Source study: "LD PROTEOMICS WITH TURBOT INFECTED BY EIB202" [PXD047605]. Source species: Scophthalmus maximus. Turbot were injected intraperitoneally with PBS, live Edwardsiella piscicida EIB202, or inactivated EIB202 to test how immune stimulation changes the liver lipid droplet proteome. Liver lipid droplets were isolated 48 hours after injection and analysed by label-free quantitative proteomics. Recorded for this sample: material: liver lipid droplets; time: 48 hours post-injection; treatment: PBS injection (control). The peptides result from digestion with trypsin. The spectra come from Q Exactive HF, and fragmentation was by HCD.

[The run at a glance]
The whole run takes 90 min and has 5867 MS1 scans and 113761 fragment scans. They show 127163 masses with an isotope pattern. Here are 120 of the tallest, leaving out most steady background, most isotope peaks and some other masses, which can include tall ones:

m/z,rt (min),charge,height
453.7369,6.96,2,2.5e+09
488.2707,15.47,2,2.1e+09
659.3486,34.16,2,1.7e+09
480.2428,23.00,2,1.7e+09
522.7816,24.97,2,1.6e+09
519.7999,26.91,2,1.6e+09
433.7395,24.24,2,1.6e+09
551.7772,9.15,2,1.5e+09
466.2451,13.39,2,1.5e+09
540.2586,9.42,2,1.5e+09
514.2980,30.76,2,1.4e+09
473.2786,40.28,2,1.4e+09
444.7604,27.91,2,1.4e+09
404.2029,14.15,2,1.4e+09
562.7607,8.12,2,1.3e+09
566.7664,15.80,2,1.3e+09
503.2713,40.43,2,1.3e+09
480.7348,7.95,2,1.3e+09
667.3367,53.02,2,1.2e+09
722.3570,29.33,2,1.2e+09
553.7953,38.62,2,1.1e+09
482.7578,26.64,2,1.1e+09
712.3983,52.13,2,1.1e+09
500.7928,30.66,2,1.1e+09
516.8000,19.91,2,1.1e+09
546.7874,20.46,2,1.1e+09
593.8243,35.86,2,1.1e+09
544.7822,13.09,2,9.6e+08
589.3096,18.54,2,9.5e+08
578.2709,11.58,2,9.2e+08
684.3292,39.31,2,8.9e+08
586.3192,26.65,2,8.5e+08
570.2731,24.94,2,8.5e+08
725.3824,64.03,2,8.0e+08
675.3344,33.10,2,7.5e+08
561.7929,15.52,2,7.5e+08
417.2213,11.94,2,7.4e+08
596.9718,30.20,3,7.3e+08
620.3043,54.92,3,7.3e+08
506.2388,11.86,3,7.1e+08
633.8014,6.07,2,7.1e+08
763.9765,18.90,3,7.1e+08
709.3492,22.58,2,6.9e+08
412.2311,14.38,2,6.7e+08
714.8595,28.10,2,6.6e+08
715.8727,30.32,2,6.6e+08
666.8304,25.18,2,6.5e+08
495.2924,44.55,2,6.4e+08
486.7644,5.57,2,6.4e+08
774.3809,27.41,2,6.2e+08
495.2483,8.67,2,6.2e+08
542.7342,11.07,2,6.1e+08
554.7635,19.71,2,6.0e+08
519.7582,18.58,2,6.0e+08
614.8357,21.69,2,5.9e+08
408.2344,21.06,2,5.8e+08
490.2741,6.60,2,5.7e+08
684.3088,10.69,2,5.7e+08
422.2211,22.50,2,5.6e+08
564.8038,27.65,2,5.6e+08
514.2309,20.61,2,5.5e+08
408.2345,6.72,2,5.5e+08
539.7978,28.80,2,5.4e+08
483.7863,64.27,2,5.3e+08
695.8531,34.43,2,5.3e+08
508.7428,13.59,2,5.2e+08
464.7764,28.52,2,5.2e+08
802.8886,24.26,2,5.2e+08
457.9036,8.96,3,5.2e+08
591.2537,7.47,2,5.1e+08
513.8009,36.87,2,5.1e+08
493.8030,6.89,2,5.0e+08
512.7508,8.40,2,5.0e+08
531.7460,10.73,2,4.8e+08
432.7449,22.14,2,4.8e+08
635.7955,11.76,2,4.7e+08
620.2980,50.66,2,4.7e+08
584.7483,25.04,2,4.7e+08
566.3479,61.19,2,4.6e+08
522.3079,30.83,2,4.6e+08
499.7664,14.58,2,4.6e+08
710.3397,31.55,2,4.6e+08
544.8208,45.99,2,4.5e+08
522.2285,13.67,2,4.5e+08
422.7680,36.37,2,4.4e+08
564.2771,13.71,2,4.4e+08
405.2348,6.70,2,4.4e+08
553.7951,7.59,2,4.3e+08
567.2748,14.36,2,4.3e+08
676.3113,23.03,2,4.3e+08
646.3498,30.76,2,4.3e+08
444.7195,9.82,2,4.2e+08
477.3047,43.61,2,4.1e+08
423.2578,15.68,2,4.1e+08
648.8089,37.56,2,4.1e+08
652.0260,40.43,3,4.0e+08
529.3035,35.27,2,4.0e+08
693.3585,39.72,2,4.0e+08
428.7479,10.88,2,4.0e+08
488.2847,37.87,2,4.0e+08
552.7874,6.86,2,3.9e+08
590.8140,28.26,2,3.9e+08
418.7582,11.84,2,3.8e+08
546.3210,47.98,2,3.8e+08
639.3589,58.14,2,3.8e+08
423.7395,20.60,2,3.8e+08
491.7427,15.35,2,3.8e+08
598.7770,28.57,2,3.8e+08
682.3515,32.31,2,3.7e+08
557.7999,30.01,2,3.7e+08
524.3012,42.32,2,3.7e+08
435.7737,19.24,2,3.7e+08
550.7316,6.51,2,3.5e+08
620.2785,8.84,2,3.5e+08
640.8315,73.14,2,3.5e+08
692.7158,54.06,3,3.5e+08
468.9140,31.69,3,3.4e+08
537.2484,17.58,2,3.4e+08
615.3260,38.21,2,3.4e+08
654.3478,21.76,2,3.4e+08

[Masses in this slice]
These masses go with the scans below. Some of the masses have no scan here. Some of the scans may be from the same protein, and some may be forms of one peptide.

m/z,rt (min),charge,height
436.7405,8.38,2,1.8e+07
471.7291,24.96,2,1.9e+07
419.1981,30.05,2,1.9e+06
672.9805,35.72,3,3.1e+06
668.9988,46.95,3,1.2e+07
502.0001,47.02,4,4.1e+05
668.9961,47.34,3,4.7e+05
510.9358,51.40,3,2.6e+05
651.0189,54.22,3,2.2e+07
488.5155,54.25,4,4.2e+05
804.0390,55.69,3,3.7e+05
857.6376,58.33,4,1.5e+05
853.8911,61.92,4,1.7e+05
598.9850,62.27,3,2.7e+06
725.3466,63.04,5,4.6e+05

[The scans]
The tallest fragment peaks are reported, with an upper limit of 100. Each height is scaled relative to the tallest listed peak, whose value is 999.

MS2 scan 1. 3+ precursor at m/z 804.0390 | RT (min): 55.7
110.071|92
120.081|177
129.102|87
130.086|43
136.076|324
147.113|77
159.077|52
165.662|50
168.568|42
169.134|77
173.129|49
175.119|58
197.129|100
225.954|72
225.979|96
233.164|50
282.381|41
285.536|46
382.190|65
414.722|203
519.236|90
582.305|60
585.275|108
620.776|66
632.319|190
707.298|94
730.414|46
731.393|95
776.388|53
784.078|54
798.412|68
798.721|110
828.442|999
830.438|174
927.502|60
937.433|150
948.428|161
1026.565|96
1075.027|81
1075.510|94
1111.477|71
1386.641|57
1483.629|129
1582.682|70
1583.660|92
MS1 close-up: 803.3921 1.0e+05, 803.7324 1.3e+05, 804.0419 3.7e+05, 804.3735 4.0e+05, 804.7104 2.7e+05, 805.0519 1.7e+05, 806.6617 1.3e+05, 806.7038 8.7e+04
Assigned peaks:
175.119 → y1+ +R
519.236 → y4+ +SPC(+57.02)
632.319 → y5+ +L
731.393 → y6+ +V
828.442 → y7+ +P
414.722 → y7++
927.502 → y8+ +V
585.275 → b6+
948.428 → b9+ +SFE
1111.477 → b10+ +Y
620.776 → b11++ +E
1483.629 → b14+ +GDA
1582.682 → b15+ +V
937.433 → b18-H2O++
169.134 → internal VP-CO
197.129 → internal VP
110.071 → immonium H
120.081 → immonium F
136.076 → immonium Y
Candidate: SHFGGVSFEYEGDAVPVLSPC(+57.02)R (confidence 90%)

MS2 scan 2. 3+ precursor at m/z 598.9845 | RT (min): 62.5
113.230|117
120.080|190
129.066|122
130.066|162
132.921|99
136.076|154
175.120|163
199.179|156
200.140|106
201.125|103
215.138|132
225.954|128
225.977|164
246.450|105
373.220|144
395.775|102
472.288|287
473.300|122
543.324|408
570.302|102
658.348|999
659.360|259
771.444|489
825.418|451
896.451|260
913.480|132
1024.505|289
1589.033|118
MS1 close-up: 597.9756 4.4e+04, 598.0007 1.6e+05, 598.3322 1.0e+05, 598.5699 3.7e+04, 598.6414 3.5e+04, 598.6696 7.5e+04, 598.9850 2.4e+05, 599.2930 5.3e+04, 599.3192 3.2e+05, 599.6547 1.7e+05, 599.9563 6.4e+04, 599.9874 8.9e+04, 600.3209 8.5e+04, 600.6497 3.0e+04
Assigned peaks:
175.120 → y1+ +R
373.220 → y3+ +TP
472.288 → y4+ +V
543.324 → y5+ +A
658.348 → y6+ +D
771.444 → y7+ +I
825.418 → b7+
896.451 → b8+ +A
1024.505 → b9+ +Q
201.125 → internal VT
Candidate: IPLAEWDAQIDAVTPR (confidence 99%)

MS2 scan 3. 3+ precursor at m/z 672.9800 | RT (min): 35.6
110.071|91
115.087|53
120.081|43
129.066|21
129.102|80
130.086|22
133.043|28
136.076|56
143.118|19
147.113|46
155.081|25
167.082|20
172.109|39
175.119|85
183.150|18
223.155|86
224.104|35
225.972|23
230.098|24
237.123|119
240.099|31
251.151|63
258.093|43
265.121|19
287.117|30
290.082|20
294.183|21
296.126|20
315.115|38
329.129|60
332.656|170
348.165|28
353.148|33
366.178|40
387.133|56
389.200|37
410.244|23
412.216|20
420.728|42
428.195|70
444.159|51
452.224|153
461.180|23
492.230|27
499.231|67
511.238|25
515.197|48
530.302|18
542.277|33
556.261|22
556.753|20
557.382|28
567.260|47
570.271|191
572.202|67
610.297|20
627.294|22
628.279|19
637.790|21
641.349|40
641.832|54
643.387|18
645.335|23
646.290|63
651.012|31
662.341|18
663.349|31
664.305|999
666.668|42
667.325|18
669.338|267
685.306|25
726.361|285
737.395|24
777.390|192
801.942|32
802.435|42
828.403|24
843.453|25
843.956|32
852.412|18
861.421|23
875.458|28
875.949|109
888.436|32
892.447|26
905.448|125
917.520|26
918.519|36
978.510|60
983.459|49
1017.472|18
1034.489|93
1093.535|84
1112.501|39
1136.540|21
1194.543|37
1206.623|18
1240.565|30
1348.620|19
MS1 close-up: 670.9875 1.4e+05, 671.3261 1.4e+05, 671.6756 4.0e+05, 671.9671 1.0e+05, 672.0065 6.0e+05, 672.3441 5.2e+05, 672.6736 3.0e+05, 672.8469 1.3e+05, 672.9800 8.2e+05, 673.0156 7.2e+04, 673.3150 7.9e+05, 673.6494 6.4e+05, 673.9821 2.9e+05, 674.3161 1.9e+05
Assigned peaks:
175.119 → y1+ +R
452.224 → y3+ +YN
567.260 → y4+ +D
664.305 → y5+ +P
332.656 → y5++
777.390 → y6+ +L
389.200 → y6++
905.448 → y7+ +Q
1034.489 → y8+ +E
1194.543 → y9+ +C(+57.02)
646.290 → y10++ +P
1348.620 → y11+ +G
258.093 → b2+ +C(+57.02)P
329.129 → b3+ +A
428.195 → b4+ +V
499.231 → b5+ +A
570.271 → b6+ +A
669.338 → b7+ +V
726.361 → b8+ +G
983.459 → b10+ +PC(+57.02)
1112.501 → b11+ +E
1240.565 → b12+ +Q
888.436 → y7-NH3+
1017.472 → y8-NH3+
637.790 → y10-NH3++
133.043 → a1+
230.098 → a2+
542.277 → a6+
155.081 → internal GP
290.082 → internal C(+57.02)E
315.115 → internal GPC(+57.02)
387.133 → internal PC(+57.02)E
444.159 → internal GPC(+57.02)E
628.279 → internal PC(+57.02)EQL
136.076 → immonium Y
Candidate: C(+57.02)PAVAAVGPC(+57.02)EQLPDYNR (confidence 98%)

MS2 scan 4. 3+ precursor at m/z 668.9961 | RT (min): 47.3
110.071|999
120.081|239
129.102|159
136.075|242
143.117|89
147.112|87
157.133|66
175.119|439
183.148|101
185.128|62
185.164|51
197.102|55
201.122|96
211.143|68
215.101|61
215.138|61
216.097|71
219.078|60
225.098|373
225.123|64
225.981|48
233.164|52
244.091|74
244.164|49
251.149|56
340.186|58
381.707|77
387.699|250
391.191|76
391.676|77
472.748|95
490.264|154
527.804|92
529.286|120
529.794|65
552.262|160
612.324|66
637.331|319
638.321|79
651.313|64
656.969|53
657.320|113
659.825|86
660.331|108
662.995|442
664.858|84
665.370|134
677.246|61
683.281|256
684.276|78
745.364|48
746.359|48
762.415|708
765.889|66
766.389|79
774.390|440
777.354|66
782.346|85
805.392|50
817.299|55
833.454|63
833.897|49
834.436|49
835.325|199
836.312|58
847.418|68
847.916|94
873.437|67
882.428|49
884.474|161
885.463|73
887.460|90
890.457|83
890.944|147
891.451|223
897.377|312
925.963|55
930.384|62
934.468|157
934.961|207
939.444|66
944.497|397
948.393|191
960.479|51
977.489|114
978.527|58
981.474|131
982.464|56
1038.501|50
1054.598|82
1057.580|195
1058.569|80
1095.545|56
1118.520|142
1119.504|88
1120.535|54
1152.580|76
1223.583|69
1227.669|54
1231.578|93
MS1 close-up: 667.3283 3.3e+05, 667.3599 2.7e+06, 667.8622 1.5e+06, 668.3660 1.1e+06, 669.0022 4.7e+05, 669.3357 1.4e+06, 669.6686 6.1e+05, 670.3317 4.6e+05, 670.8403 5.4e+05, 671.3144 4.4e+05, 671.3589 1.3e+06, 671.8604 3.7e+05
Assigned peaks:
175.119 → y1+ +R
391.191 → y3+ +TD
490.264 → y4+ +V
637.331 → y5+ +F
774.390 → y6+ +H
387.699 → y6++
887.460 → y7+ +I
944.497 → y8+ +G
472.748 → y8++
1057.580 → y9+ +L
529.286 → y9++
1227.669 → y11+ +GL
664.858 → y12++ +T
765.889 → y14++ +SD
847.418 → y15++ +Y
890.944 → y16++ +S
934.468 → y17++ +S
225.098 → b2+ +HS
677.246 → b6+
835.325 → b8+ +TG
948.393 → b9+ +L
1118.520 → b11+ +LG
1231.578 → b12+ +I
882.428 → y16-NH3++
925.963 → y17-NH3++
817.299 → b8-H2O+
930.384 → b9-H2O+
197.102 → a2+
662.995 → parent-H2O+++
201.122 → internal VT
251.149 → internal IH
110.071 → immonium H
120.081 → immonium F
136.075 → immonium Y
766.389 → y14++ 13C
847.916 → y15++ 13C
891.451 → y16++ 13C
934.961 → y17++ 13C
Candidate: HSSYSDTGLLGIHFVTDR (confidence 99%)

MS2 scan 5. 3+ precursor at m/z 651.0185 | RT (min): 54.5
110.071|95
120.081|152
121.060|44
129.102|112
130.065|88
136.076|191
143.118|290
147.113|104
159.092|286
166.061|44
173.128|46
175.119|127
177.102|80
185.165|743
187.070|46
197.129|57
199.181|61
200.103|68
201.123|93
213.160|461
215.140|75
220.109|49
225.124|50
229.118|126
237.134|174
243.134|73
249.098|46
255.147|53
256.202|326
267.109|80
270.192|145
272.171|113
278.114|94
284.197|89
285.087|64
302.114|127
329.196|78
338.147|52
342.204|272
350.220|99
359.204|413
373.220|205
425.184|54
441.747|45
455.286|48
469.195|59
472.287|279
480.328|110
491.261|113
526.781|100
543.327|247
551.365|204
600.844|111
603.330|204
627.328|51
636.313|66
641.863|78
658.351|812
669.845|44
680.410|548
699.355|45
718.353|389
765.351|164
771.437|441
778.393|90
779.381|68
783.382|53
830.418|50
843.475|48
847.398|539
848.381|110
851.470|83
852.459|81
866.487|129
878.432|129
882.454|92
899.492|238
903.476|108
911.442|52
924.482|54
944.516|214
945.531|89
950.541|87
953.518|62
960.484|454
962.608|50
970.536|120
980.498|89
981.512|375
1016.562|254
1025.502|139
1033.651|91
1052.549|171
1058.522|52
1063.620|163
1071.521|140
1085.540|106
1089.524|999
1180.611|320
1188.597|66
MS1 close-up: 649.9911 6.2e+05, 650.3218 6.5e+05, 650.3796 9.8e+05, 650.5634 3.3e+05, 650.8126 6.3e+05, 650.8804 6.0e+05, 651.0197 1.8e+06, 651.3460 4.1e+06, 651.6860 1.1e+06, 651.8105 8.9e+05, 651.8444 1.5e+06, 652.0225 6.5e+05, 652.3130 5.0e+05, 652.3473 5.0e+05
Compared with scan 2, this peptide measures about 156.10 Da heavier. The peaks in common include scan 2's y1+, y3+, y4+, y5+, y6+ and y7+. Shifted by that mass: that scan's b7+ to 981.512 (b8+ here), b8+ to 1052.549 (b9+ here), b9+ to 1180.611 (b10+ here).
Assigned peaks:
175.119 → y1+ +R
272.171 → y2+ +P
373.220 → y3+ +T
472.287 → y4+ +V
543.327 → y5+ +A
658.351 → y6+ +D
771.437 → y7+ +I
899.492 → y8+ +Q
970.536 → y9+ +A
270.192 → b2+ +RI
480.328 → b4+ +PL
551.365 → b5+ +A
680.410 → b6+ +E
866.487 → b7+ +W
981.512 → b8+ +D
491.261 → b8++
1052.549 → b9+ +A
526.781 → b9++
1180.611 → b10+ +Q
255.147 → y2-NH3+
350.220 → b3-NH3+
953.518 → a8+
159.092 → immonium W
Candidate: RIPLAEWDAQIDAVTPR (confidence 99%)
Likely also present: LVELEDMLPSR (2+), giving b2+ 213.160, b3+ 342.204, y3+ 359.204, b4+ 455.286, y5+ 603.330, b6+ 699.355, y6+ 718.353, y7+ 847.398, y8+ 960.484, y9+ 1089.524, y10+ 1188.597

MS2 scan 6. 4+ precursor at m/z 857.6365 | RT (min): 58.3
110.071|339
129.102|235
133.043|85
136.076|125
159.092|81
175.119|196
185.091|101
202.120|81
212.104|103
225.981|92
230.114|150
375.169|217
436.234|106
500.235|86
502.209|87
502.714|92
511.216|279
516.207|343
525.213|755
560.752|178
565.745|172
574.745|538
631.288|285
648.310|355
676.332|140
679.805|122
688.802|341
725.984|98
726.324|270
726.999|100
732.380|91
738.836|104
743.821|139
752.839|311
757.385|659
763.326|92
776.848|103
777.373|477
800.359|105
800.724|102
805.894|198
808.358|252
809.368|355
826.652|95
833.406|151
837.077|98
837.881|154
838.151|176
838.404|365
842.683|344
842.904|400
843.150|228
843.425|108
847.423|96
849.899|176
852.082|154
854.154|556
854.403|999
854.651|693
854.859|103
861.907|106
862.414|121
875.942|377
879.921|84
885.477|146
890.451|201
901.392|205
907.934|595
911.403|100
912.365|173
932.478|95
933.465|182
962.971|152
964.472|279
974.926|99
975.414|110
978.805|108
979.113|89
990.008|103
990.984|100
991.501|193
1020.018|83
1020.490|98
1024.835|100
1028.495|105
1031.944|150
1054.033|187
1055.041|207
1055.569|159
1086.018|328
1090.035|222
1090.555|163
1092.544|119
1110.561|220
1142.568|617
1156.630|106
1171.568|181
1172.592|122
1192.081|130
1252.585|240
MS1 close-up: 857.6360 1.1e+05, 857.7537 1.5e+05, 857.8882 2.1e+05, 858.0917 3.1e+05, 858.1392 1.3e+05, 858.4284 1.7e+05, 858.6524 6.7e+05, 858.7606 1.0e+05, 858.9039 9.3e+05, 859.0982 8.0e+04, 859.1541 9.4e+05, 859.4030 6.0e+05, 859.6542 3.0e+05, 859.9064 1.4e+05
Assigned peaks:
175.119 → y1+ +R
676.332 → y6+
777.373 → y7+ +T
890.451 → y8+ +L
991.501 → y9+ +T
1092.544 → y10+ +T
1252.585 → y11+ +C(+57.02)
808.358 → b13++
901.392 → b14++ +W
974.926 → b15++ +M(+15.99)
1031.944 → b16++ +N
725.984 → b17+++ +L
110.071 → immonium H
133.043 → immonium C(cam)
159.092 → immonium W
Candidate: HHIEDM(+15.99)LHWSQNAWM(+15.99)NLC(+57.02)TTLTESDVAR (confidence 90%)

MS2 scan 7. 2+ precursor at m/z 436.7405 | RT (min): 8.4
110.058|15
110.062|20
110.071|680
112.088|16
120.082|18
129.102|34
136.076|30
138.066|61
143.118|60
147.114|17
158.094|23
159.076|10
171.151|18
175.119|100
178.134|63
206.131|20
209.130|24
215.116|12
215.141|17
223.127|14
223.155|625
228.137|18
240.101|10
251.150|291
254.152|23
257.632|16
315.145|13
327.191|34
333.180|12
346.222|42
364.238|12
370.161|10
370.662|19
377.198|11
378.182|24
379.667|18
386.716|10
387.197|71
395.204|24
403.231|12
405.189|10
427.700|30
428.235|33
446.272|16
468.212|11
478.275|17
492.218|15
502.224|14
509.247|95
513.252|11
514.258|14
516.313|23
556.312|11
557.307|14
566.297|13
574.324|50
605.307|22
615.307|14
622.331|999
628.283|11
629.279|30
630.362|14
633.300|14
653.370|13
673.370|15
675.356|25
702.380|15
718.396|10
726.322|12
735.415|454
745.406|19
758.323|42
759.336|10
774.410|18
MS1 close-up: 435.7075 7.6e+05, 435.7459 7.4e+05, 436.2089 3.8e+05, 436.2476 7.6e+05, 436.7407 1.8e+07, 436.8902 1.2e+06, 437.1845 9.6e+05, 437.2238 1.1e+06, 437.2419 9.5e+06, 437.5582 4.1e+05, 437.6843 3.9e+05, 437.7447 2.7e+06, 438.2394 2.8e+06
Assigned peaks:
175.119 → y1+ +R
395.204 → y3+ +YG
509.247 → y4+ +N
622.331 → y5+ +L
735.415 → y6+ +I
251.150 → b2+ +HI
364.238 → b3+ +L
478.275 → b4+ +N
158.094 → y1-NH3+
215.116 → y2-NH3+
378.182 → y3-NH3+
492.218 → y4-NH3+
605.307 → y5-NH3+
718.396 → y6-NH3+
346.222 → b3-H2O+
223.155 → a2+
110.071 → immonium H
112.088 → immonium R-NH3
136.076 → immonium Y
Candidate: HILNYGR (confidence 98%)

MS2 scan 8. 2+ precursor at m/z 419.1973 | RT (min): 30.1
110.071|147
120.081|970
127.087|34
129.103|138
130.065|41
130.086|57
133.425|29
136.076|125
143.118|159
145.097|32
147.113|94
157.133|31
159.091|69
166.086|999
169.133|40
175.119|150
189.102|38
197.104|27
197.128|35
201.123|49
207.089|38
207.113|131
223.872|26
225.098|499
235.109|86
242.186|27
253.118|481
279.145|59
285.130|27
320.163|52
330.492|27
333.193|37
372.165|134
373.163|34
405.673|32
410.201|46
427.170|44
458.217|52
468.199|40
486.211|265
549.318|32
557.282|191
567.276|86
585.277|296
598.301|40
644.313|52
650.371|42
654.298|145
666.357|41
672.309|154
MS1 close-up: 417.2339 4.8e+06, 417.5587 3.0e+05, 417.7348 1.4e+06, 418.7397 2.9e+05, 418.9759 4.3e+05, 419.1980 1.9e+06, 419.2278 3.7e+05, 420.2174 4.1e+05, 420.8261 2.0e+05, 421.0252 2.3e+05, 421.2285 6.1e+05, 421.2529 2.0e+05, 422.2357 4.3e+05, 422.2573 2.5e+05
Assigned peaks:
166.086 → y1+ +F
253.118 → y2+ +S
225.098 → b2+ +SH
372.165 → b3+ +F
486.211 → b5+ +GG
585.277 → b6+ +V
672.309 → b7+ +S
235.109 → y2-H2O+
207.089 → b2-H2O+
468.199 → b5-H2O+
654.298 → b7-H2O+
197.104 → a2+
458.217 → a5+
557.282 → a6+
644.313 → a7+
110.071 → immonium H
120.081 → immonium F
Candidate: SHFGGVSF (confidence 98%)

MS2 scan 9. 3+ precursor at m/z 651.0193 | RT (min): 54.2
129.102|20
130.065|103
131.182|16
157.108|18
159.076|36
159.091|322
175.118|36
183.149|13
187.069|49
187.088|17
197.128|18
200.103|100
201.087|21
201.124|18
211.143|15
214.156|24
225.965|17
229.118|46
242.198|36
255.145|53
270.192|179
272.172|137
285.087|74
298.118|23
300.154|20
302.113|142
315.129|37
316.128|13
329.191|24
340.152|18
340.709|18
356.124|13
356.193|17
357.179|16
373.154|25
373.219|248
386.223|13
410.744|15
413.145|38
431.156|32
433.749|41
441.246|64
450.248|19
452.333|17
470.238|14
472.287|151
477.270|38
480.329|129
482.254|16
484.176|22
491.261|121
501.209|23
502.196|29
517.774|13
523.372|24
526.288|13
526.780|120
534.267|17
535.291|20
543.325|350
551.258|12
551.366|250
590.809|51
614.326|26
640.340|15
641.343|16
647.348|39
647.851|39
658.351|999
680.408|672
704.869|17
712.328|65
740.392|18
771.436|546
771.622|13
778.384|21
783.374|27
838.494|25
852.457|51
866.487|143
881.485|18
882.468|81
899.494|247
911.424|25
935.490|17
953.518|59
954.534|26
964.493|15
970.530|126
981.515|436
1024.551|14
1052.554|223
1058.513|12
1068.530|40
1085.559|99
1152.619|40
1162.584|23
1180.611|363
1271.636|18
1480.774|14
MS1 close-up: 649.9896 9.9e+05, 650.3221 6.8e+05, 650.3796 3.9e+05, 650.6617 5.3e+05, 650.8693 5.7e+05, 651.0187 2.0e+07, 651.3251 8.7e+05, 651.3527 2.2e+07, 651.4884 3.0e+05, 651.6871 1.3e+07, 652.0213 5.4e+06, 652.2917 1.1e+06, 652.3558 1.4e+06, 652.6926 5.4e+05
Same precursor as scan 5 and at about the same time. Shared peaks include scan 5's y2+, y3+, y4+, y5+, y6+, y7+, y8+ and y9+.
Assigned peaks:
175.118 → y1+ +R
272.172 → y2+ +P
373.219 → y3+ +T
472.287 → y4+ +V
543.325 → y5+ +A
658.351 → y6+ +D
771.436 → y7+ +I
386.223 → y7++
899.494 → y8+ +Q
450.248 → y8++
970.530 → y9+ +A
1085.559 → y10+ +D
1271.636 → y11+ +W
270.192 → b2+ +RI
480.329 → b4+ +PL
551.366 → b5+ +A
680.408 → b6+ +E
340.709 → b6++
866.487 → b7+ +W
433.749 → b7++
981.515 → b8+ +D
491.261 → b8++
1052.554 → b9+ +A
526.780 → b9++
1180.611 → b10+ +Q
590.809 → b10++
647.348 → b11++ +I
704.869 → b12++ +D
157.108 → y1-H2O+
255.145 → y2-NH3+
356.193 → y3-NH3+
640.340 → y6-H2O+
881.485 → y8-H2O+
882.468 → y8-NH3+
441.246 → y8-H2O++
1068.530 → y10-NH3+
964.493 → b8-NH3+
482.254 → b8-H2O++
517.774 → b9-H2O++
242.198 → a2+
452.333 → a4+
523.372 → a5+
838.494 → a7+
953.518 → a8+
1024.551 → a9+
1152.619 → a10+
159.076 → internal DA-CO
183.149 → internal IP-CO
187.069 → internal DA
200.103 → internal AQ
201.087 → internal AE
201.124 → internal VT
211.143 → internal IP
229.118 → internal ID
298.118 → internal EW-H2O
300.154 → internal IDA
302.113 → internal WD
315.129 → internal DAQ
316.128 → internal EW
357.179 → internal QID
413.145 → internal EWD-H2O
431.156 → internal EWD
501.209 → internal WDAQ
502.196 → internal AEWD
712.328 → internal PLAEWD
159.091 → immonium W
647.851 → b11++ 13C
Candidate: RIPLAEWDAQIDAVTPR (confidence 99%)

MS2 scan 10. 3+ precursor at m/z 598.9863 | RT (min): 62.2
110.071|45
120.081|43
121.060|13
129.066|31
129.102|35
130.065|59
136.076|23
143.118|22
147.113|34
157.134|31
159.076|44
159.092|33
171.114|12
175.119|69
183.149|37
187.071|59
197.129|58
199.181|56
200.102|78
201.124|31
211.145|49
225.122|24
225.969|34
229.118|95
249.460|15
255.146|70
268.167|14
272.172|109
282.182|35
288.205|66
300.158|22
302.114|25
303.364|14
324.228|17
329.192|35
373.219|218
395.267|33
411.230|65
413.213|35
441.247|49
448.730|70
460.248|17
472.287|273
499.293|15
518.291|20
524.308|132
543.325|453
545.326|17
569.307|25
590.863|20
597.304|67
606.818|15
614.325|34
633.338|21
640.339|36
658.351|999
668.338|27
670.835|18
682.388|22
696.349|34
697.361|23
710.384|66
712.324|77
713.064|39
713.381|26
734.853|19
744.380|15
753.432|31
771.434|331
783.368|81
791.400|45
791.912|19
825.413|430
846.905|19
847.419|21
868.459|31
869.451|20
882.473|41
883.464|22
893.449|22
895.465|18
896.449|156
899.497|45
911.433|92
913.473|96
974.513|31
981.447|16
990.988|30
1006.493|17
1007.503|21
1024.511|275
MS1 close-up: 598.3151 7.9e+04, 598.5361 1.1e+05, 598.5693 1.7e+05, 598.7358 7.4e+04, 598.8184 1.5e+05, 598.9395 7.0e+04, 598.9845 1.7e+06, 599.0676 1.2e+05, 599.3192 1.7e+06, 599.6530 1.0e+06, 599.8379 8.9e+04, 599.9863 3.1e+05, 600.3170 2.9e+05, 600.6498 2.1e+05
The same precursor as scan 2 and at about the same time. Recurring here: that scan's b8+, b9+, y1+, y3+, y4+, y5+, y6+ and y7+.
Assigned peaks:
175.119 → y1+ +R
272.172 → y2+ +P
373.219 → y3+ +T
472.287 → y4+ +V
543.325 → y5+ +A
658.351 → y6+ +D
771.434 → y7+ +I
899.497 → y8+ +Q
211.145 → b2+ +IP
324.228 → b3+ +L
395.267 → b4+ +A
524.308 → b5+ +E
710.384 → b6+ +W
825.413 → b7+ +D
896.449 → b8+ +A
1024.511 → b9+ +Q
255.146 → y2-NH3+
640.339 → y6-H2O+
753.432 → y7-H2O+
882.473 → y8-NH3+
441.247 → y8-H2O++
1006.493 → b9-H2O+
183.149 → a2+
682.388 → a6+
868.459 → a8+
143.118 → internal AV-CO
159.076 → internal DA-CO
171.114 → internal AV
187.071 → internal DA
200.102 → internal AQ
201.124 → internal VT
229.118 → internal ID
282.182 → internal PLA
302.114 → internal WD
597.304 → internal PLAEW
159.092 → immonium W
1007.503 → b9-H2O+ 13C
Candidate: IPLAEWDAQIDAVTPR (confidence 98%)

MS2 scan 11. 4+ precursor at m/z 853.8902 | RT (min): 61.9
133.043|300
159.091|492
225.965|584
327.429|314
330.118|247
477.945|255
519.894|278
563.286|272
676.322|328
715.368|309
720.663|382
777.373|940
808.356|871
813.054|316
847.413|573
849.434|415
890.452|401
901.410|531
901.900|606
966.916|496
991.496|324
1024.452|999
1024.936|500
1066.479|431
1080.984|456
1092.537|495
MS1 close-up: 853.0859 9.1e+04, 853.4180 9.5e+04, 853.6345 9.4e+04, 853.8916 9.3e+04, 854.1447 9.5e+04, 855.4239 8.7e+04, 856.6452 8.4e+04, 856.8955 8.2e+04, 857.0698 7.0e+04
Assigned peaks:
676.322 → y6+
777.373 → y7+ +T
890.452 → y8+ +L
991.496 → y9+ +T
1092.537 → y10+ +T
808.356 → b13++
901.410 → b14++ +W
966.916 → b15++ +M
720.663 → b17+++ +NL
133.043 → immonium C(cam)
159.091 → immonium W
Candidate: HHIEDM(+15.99)LHWSQNAWMNLC(+57.02)TTLTESDVAR via the M+1 peak (confidence 80%)

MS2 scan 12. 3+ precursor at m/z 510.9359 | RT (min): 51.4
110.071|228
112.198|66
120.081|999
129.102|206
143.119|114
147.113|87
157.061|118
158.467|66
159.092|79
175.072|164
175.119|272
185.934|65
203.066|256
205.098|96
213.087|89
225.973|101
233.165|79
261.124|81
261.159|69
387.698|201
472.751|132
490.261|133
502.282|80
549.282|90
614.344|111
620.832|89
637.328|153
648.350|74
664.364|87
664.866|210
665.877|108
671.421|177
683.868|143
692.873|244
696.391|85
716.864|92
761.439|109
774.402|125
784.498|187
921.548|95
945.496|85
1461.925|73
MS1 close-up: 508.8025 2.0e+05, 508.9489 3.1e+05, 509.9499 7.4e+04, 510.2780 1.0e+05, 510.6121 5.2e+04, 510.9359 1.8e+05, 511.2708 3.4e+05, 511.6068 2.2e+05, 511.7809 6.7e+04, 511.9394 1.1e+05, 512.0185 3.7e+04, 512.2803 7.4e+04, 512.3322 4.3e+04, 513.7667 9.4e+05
Compared with scan 4, this peptide measures about 474.18 Da lighter. The peaks in common include scan 4's y1+, y4+, y5+, y6++, y8++ and y12++. Shifted by that mass: that scan's b6+ to 203.066 (b2+ here).
Assigned peaks:
175.119 → y1+ +R
490.261 → y4+ +VTD
637.328 → y5+ +F
387.698 → y6++ +H
472.751 → y8++ +GI
614.344 → y11++ +GLL
664.866 → y12++ +T
203.066 → b2+ +SD
175.072 → a2+
110.071 → immonium H
120.081 → immonium F
Candidate: SDTGLLGIHFVTDR (confidence 99%)

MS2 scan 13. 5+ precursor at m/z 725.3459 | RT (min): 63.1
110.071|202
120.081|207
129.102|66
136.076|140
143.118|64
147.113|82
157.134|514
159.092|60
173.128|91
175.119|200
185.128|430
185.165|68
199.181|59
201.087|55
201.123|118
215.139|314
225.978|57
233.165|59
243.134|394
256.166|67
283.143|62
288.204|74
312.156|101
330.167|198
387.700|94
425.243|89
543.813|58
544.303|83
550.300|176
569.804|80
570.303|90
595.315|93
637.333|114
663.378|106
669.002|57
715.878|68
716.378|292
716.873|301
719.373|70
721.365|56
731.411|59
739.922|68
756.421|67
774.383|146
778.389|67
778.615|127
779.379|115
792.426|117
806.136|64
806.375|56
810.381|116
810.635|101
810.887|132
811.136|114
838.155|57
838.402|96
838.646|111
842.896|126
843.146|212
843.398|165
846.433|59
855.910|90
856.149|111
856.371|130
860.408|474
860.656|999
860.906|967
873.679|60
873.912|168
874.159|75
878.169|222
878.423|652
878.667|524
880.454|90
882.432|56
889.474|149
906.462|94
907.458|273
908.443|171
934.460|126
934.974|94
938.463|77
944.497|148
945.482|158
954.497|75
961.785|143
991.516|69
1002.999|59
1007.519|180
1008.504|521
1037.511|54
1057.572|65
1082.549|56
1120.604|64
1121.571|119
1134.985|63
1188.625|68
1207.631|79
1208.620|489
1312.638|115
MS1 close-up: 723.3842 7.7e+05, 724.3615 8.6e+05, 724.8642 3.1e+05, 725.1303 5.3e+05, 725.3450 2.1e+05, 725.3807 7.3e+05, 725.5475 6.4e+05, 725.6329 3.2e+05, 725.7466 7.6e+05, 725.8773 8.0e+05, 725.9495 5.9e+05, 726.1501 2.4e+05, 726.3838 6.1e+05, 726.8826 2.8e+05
Compared with scan 4, this peptide measures about 1617.73 Da heavier. Shared peaks include that scan's y1+, y5+, y6+, y6++, y8+, y9+ and y17++.
Assigned peaks:
175.119 → y1+ +R
637.333 → y5+
774.383 → y6+ +H
387.700 → y6++
944.497 → y8+ +GI
1057.572 → y9+ +L
934.460 → y17++
1002.999 → y18++ +H
669.002 → y18+++
185.128 → b2+ +LA
256.166 → b3+ +A
882.432 → y16-NH3++
157.134 → a2+
110.071 → immonium H
120.081 → immonium F
136.076 → immonium Y
Candidate: LAAEENLC(+57.02)HSFQAFHSSYSDTGLLGIHFVTDR (confidence 90%)
Likely also present: LESLTDEINFLR (2+), giving b2+ 243.134, y2+ 288.204, b3+ 330.167, b5+ 544.303, y8+ 1007.519, y9+ 1120.604, y10+ 1207.631

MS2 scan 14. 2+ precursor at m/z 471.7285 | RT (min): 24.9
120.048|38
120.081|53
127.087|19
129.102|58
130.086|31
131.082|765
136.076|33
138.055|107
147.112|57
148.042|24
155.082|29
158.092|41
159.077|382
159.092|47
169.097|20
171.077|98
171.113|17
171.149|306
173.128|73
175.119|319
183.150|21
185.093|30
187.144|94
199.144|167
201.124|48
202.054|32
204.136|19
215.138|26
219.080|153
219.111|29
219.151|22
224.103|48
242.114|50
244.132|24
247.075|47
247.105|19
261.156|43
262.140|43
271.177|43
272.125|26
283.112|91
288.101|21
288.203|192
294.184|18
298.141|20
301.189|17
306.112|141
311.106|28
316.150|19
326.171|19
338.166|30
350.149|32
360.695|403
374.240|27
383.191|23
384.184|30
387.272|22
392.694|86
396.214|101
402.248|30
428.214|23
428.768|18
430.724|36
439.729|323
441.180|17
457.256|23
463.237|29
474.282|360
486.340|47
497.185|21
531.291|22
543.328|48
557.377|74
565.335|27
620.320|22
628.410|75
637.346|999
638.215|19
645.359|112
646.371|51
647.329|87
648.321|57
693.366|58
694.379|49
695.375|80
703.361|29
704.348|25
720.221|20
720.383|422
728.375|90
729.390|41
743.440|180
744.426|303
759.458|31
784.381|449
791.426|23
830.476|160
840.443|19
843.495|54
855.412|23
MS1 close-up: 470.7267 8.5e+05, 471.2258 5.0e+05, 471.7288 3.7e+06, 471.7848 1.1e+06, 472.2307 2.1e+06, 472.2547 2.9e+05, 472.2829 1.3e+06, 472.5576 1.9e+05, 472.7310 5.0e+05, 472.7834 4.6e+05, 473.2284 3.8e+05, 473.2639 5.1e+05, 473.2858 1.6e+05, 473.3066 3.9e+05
Assigned peaks:
175.119 → y1+ +R
288.203 → y2+ +L
474.282 → y3+ +W
637.346 → y4+ +Y
784.381 → y5+ +M(+15.99)
392.694 → y5++
855.412 → y6+ +A
428.214 → y6++
159.077 → b2+ +SA
306.112 → b3+ +M(+15.99)
158.092 → y1-NH3+
271.177 → y2-NH3+
457.256 → y3-NH3+
620.320 → y4-NH3+
720.383 → y5-CH4SO+
360.695 → y5-CH4SO++
384.184 → y5-NH3++
396.214 → y6-CH4SO++
242.114 → b3-CH4SO+
288.101 → b3-H2O+
131.082 → a2+
439.729 → parent-CH4SO++
219.080 → internal AM(+15.99)
283.112 → internal M(+15.99)Y-CO
311.106 → internal M(+15.99)Y
350.149 → internal YW
463.237 → internal YWL
497.185 → internal M(+15.99)YW
136.076 → immonium Y
159.092 → immonium W
Candidate: SAM(+15.99)YWLR (confidence 99%)
Likely also present: VVVGDVLNK (2+), giving y1+ 147.112, b2+ 199.144, y2+ 261.156, y3+ 374.240, y6+ 645.359, y7+ 744.426, y8+ 843.495

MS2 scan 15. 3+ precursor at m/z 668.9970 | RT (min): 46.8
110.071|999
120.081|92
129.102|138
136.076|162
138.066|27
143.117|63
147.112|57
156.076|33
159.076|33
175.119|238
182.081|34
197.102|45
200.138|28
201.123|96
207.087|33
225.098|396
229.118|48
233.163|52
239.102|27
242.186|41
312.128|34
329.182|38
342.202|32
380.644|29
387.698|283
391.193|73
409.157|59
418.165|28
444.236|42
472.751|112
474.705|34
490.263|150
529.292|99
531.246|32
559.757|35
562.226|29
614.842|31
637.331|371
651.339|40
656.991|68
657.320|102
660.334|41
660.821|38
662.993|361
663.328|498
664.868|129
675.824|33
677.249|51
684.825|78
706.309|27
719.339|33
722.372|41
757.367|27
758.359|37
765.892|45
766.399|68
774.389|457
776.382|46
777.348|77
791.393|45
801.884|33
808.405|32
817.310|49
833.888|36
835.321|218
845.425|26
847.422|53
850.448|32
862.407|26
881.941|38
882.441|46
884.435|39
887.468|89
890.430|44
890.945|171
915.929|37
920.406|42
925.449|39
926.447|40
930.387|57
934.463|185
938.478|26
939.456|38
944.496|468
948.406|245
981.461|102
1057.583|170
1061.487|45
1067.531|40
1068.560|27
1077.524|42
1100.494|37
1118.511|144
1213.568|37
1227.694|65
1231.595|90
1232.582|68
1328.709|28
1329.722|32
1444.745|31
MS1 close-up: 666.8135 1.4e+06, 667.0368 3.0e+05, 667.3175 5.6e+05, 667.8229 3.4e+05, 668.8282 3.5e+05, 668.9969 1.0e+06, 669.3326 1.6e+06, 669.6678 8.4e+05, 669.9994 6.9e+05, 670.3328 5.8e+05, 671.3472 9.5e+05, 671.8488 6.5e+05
The same precursor as scan 4. Shared peaks include that scan's y9+, y9++, y11+, y12++, y14++, y15++, y16++ and y17++.
Assigned peaks:
175.119 → y1+ +R
391.193 → y3+ +TD
490.263 → y4+ +V
637.331 → y5+ +F
774.389 → y6+ +H
387.698 → y6++
887.468 → y7+ +I
444.236 → y7++
944.496 → y8+ +G
472.751 → y8++
1057.583 → y9+ +L
529.292 → y9++
1227.694 → y11+ +GL
1328.709 → y12+ +T
664.868 → y12++
722.372 → y13++ +D
765.892 → y14++ +S
847.422 → y15++ +Y
890.945 → y16++ +S
934.463 → y17++ +S
225.098 → b2+ +HS
312.128 → b3+ +S
562.226 → b5+ +YS
677.249 → b6+ +D
835.321 → b8+ +TG
418.165 → b8++
948.406 → b9+ +L
474.705 → b9++
1061.487 → b10+ +L
531.246 → b10++
1118.511 → b11+ +G
559.757 → b11++
1231.595 → b12+ +I
684.825 → b13++ +H
758.359 → b14++ +F
915.929 → b17++ +VTD
757.367 → y6-NH3+
881.941 → y16-H2O++
882.441 → y16-NH3++
925.449 → y17-H2O++
207.087 → b2-H2O+
380.644 → b7-H2O++
817.310 → b8-H2O+
409.157 → b8-H2O++
930.387 → b9-H2O+
1100.494 → b11-H2O+
1213.568 → b12-H2O+
675.824 → b13-H2O++
197.102 → a2+
920.406 → a9+
662.993 → parent-H2O+++
663.328 → parent-NH3+++
159.076 → internal TG
201.123 → internal VT
110.071 → immonium H
120.081 → immonium F
136.076 → immonium Y
766.399 → y14++ 13C
1329.722 → y12+ 13C
Candidate: HSSYSDTGLLGIHFVTDR (confidence 99%)

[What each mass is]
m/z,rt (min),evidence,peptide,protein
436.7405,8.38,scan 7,HILNYGR,Mitochondrial-processing peptidase subunit beta (A0A2U9BH20)
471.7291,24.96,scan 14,SAM(+15.99)YWLR,Mitochondrial-processing peptidase subunit beta (A0A2U9BH20)
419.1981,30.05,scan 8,SHFGGVSF,Mitochondrial-processing peptidase subunit beta (A0A2U9BH20)
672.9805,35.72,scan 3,C(+57.02)PAVAAVGPC(+57.02)EQLPDYNR,Mitochondrial-processing peptidase subunit beta (A0A2U9BH20)
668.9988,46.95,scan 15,HSSYSDTGLLGIHFVTDR,Mitochondrial-processing peptidase subunit beta (A0A2U9BH20)
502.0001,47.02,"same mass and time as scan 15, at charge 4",HSSYSDTGLLGIHFVTDR,Mitochondrial-processing peptidase subunit beta (A0A2U9BH20)
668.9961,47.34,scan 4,HSSYSDTGLLGIHFVTDR,Mitochondrial-processing peptidase subunit beta (A0A2U9BH20)
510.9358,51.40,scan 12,SDTGLLGIHFVTDR,Mitochondrial-processing peptidase subunit beta (A0A2U9BH20)
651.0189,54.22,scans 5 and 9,RIPLAEWDAQIDAVTPR,Mitochondrial-processing peptidase subunit beta (A0A2U9BH20)
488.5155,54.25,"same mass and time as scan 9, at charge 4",RIPLAEWDAQIDAVTPR,Mitochondrial-processing peptidase subunit beta (A0A2U9BH20)
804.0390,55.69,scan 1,SHFGGVSFEYEGDAVPVLSPC(+57.02)R,Mitochondrial-processing peptidase subunit beta (A0A2U9BH20)
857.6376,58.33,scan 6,HHIEDM(+15.99)LHWSQNAWM(+15.99)NLC(+57.02)TTLTESDVAR,Mitochondrial-processing peptidase subunit beta (A0A2U9BH20)
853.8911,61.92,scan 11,HHIEDM(+15.99)LHWSQNAWMNLC(+57.02)TTLTESDVAR via the M+1 peak (uncertain),"Mitochondrial-processing peptidase subunit beta (A0A2U9BH20), if the peptide is right"
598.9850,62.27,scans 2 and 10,IPLAEWDAQIDAVTPR,Mitochondrial-processing peptidase subunit beta (A0A2U9BH20)
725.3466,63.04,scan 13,LAAEENLC(+57.02)HSFQAFHSSYSDTGLLGIHFVTDR,Mitochondrial-processing peptidase subunit beta (A0A2U9BH20)

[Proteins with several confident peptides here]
- Scans 1, 2, 3, 4, 5, 6, 7, 8, 9, 10, 12, 13, 14 and 15: 11 peptides of Mitochondrial-processing peptidase subunit beta (SMAX5B_014109, A0A2U9BH20). These scans cover residues 246-267, 329-388, 414-437, 451-468 and 471-477 of its 478 residues. Scan 11 may belong here too.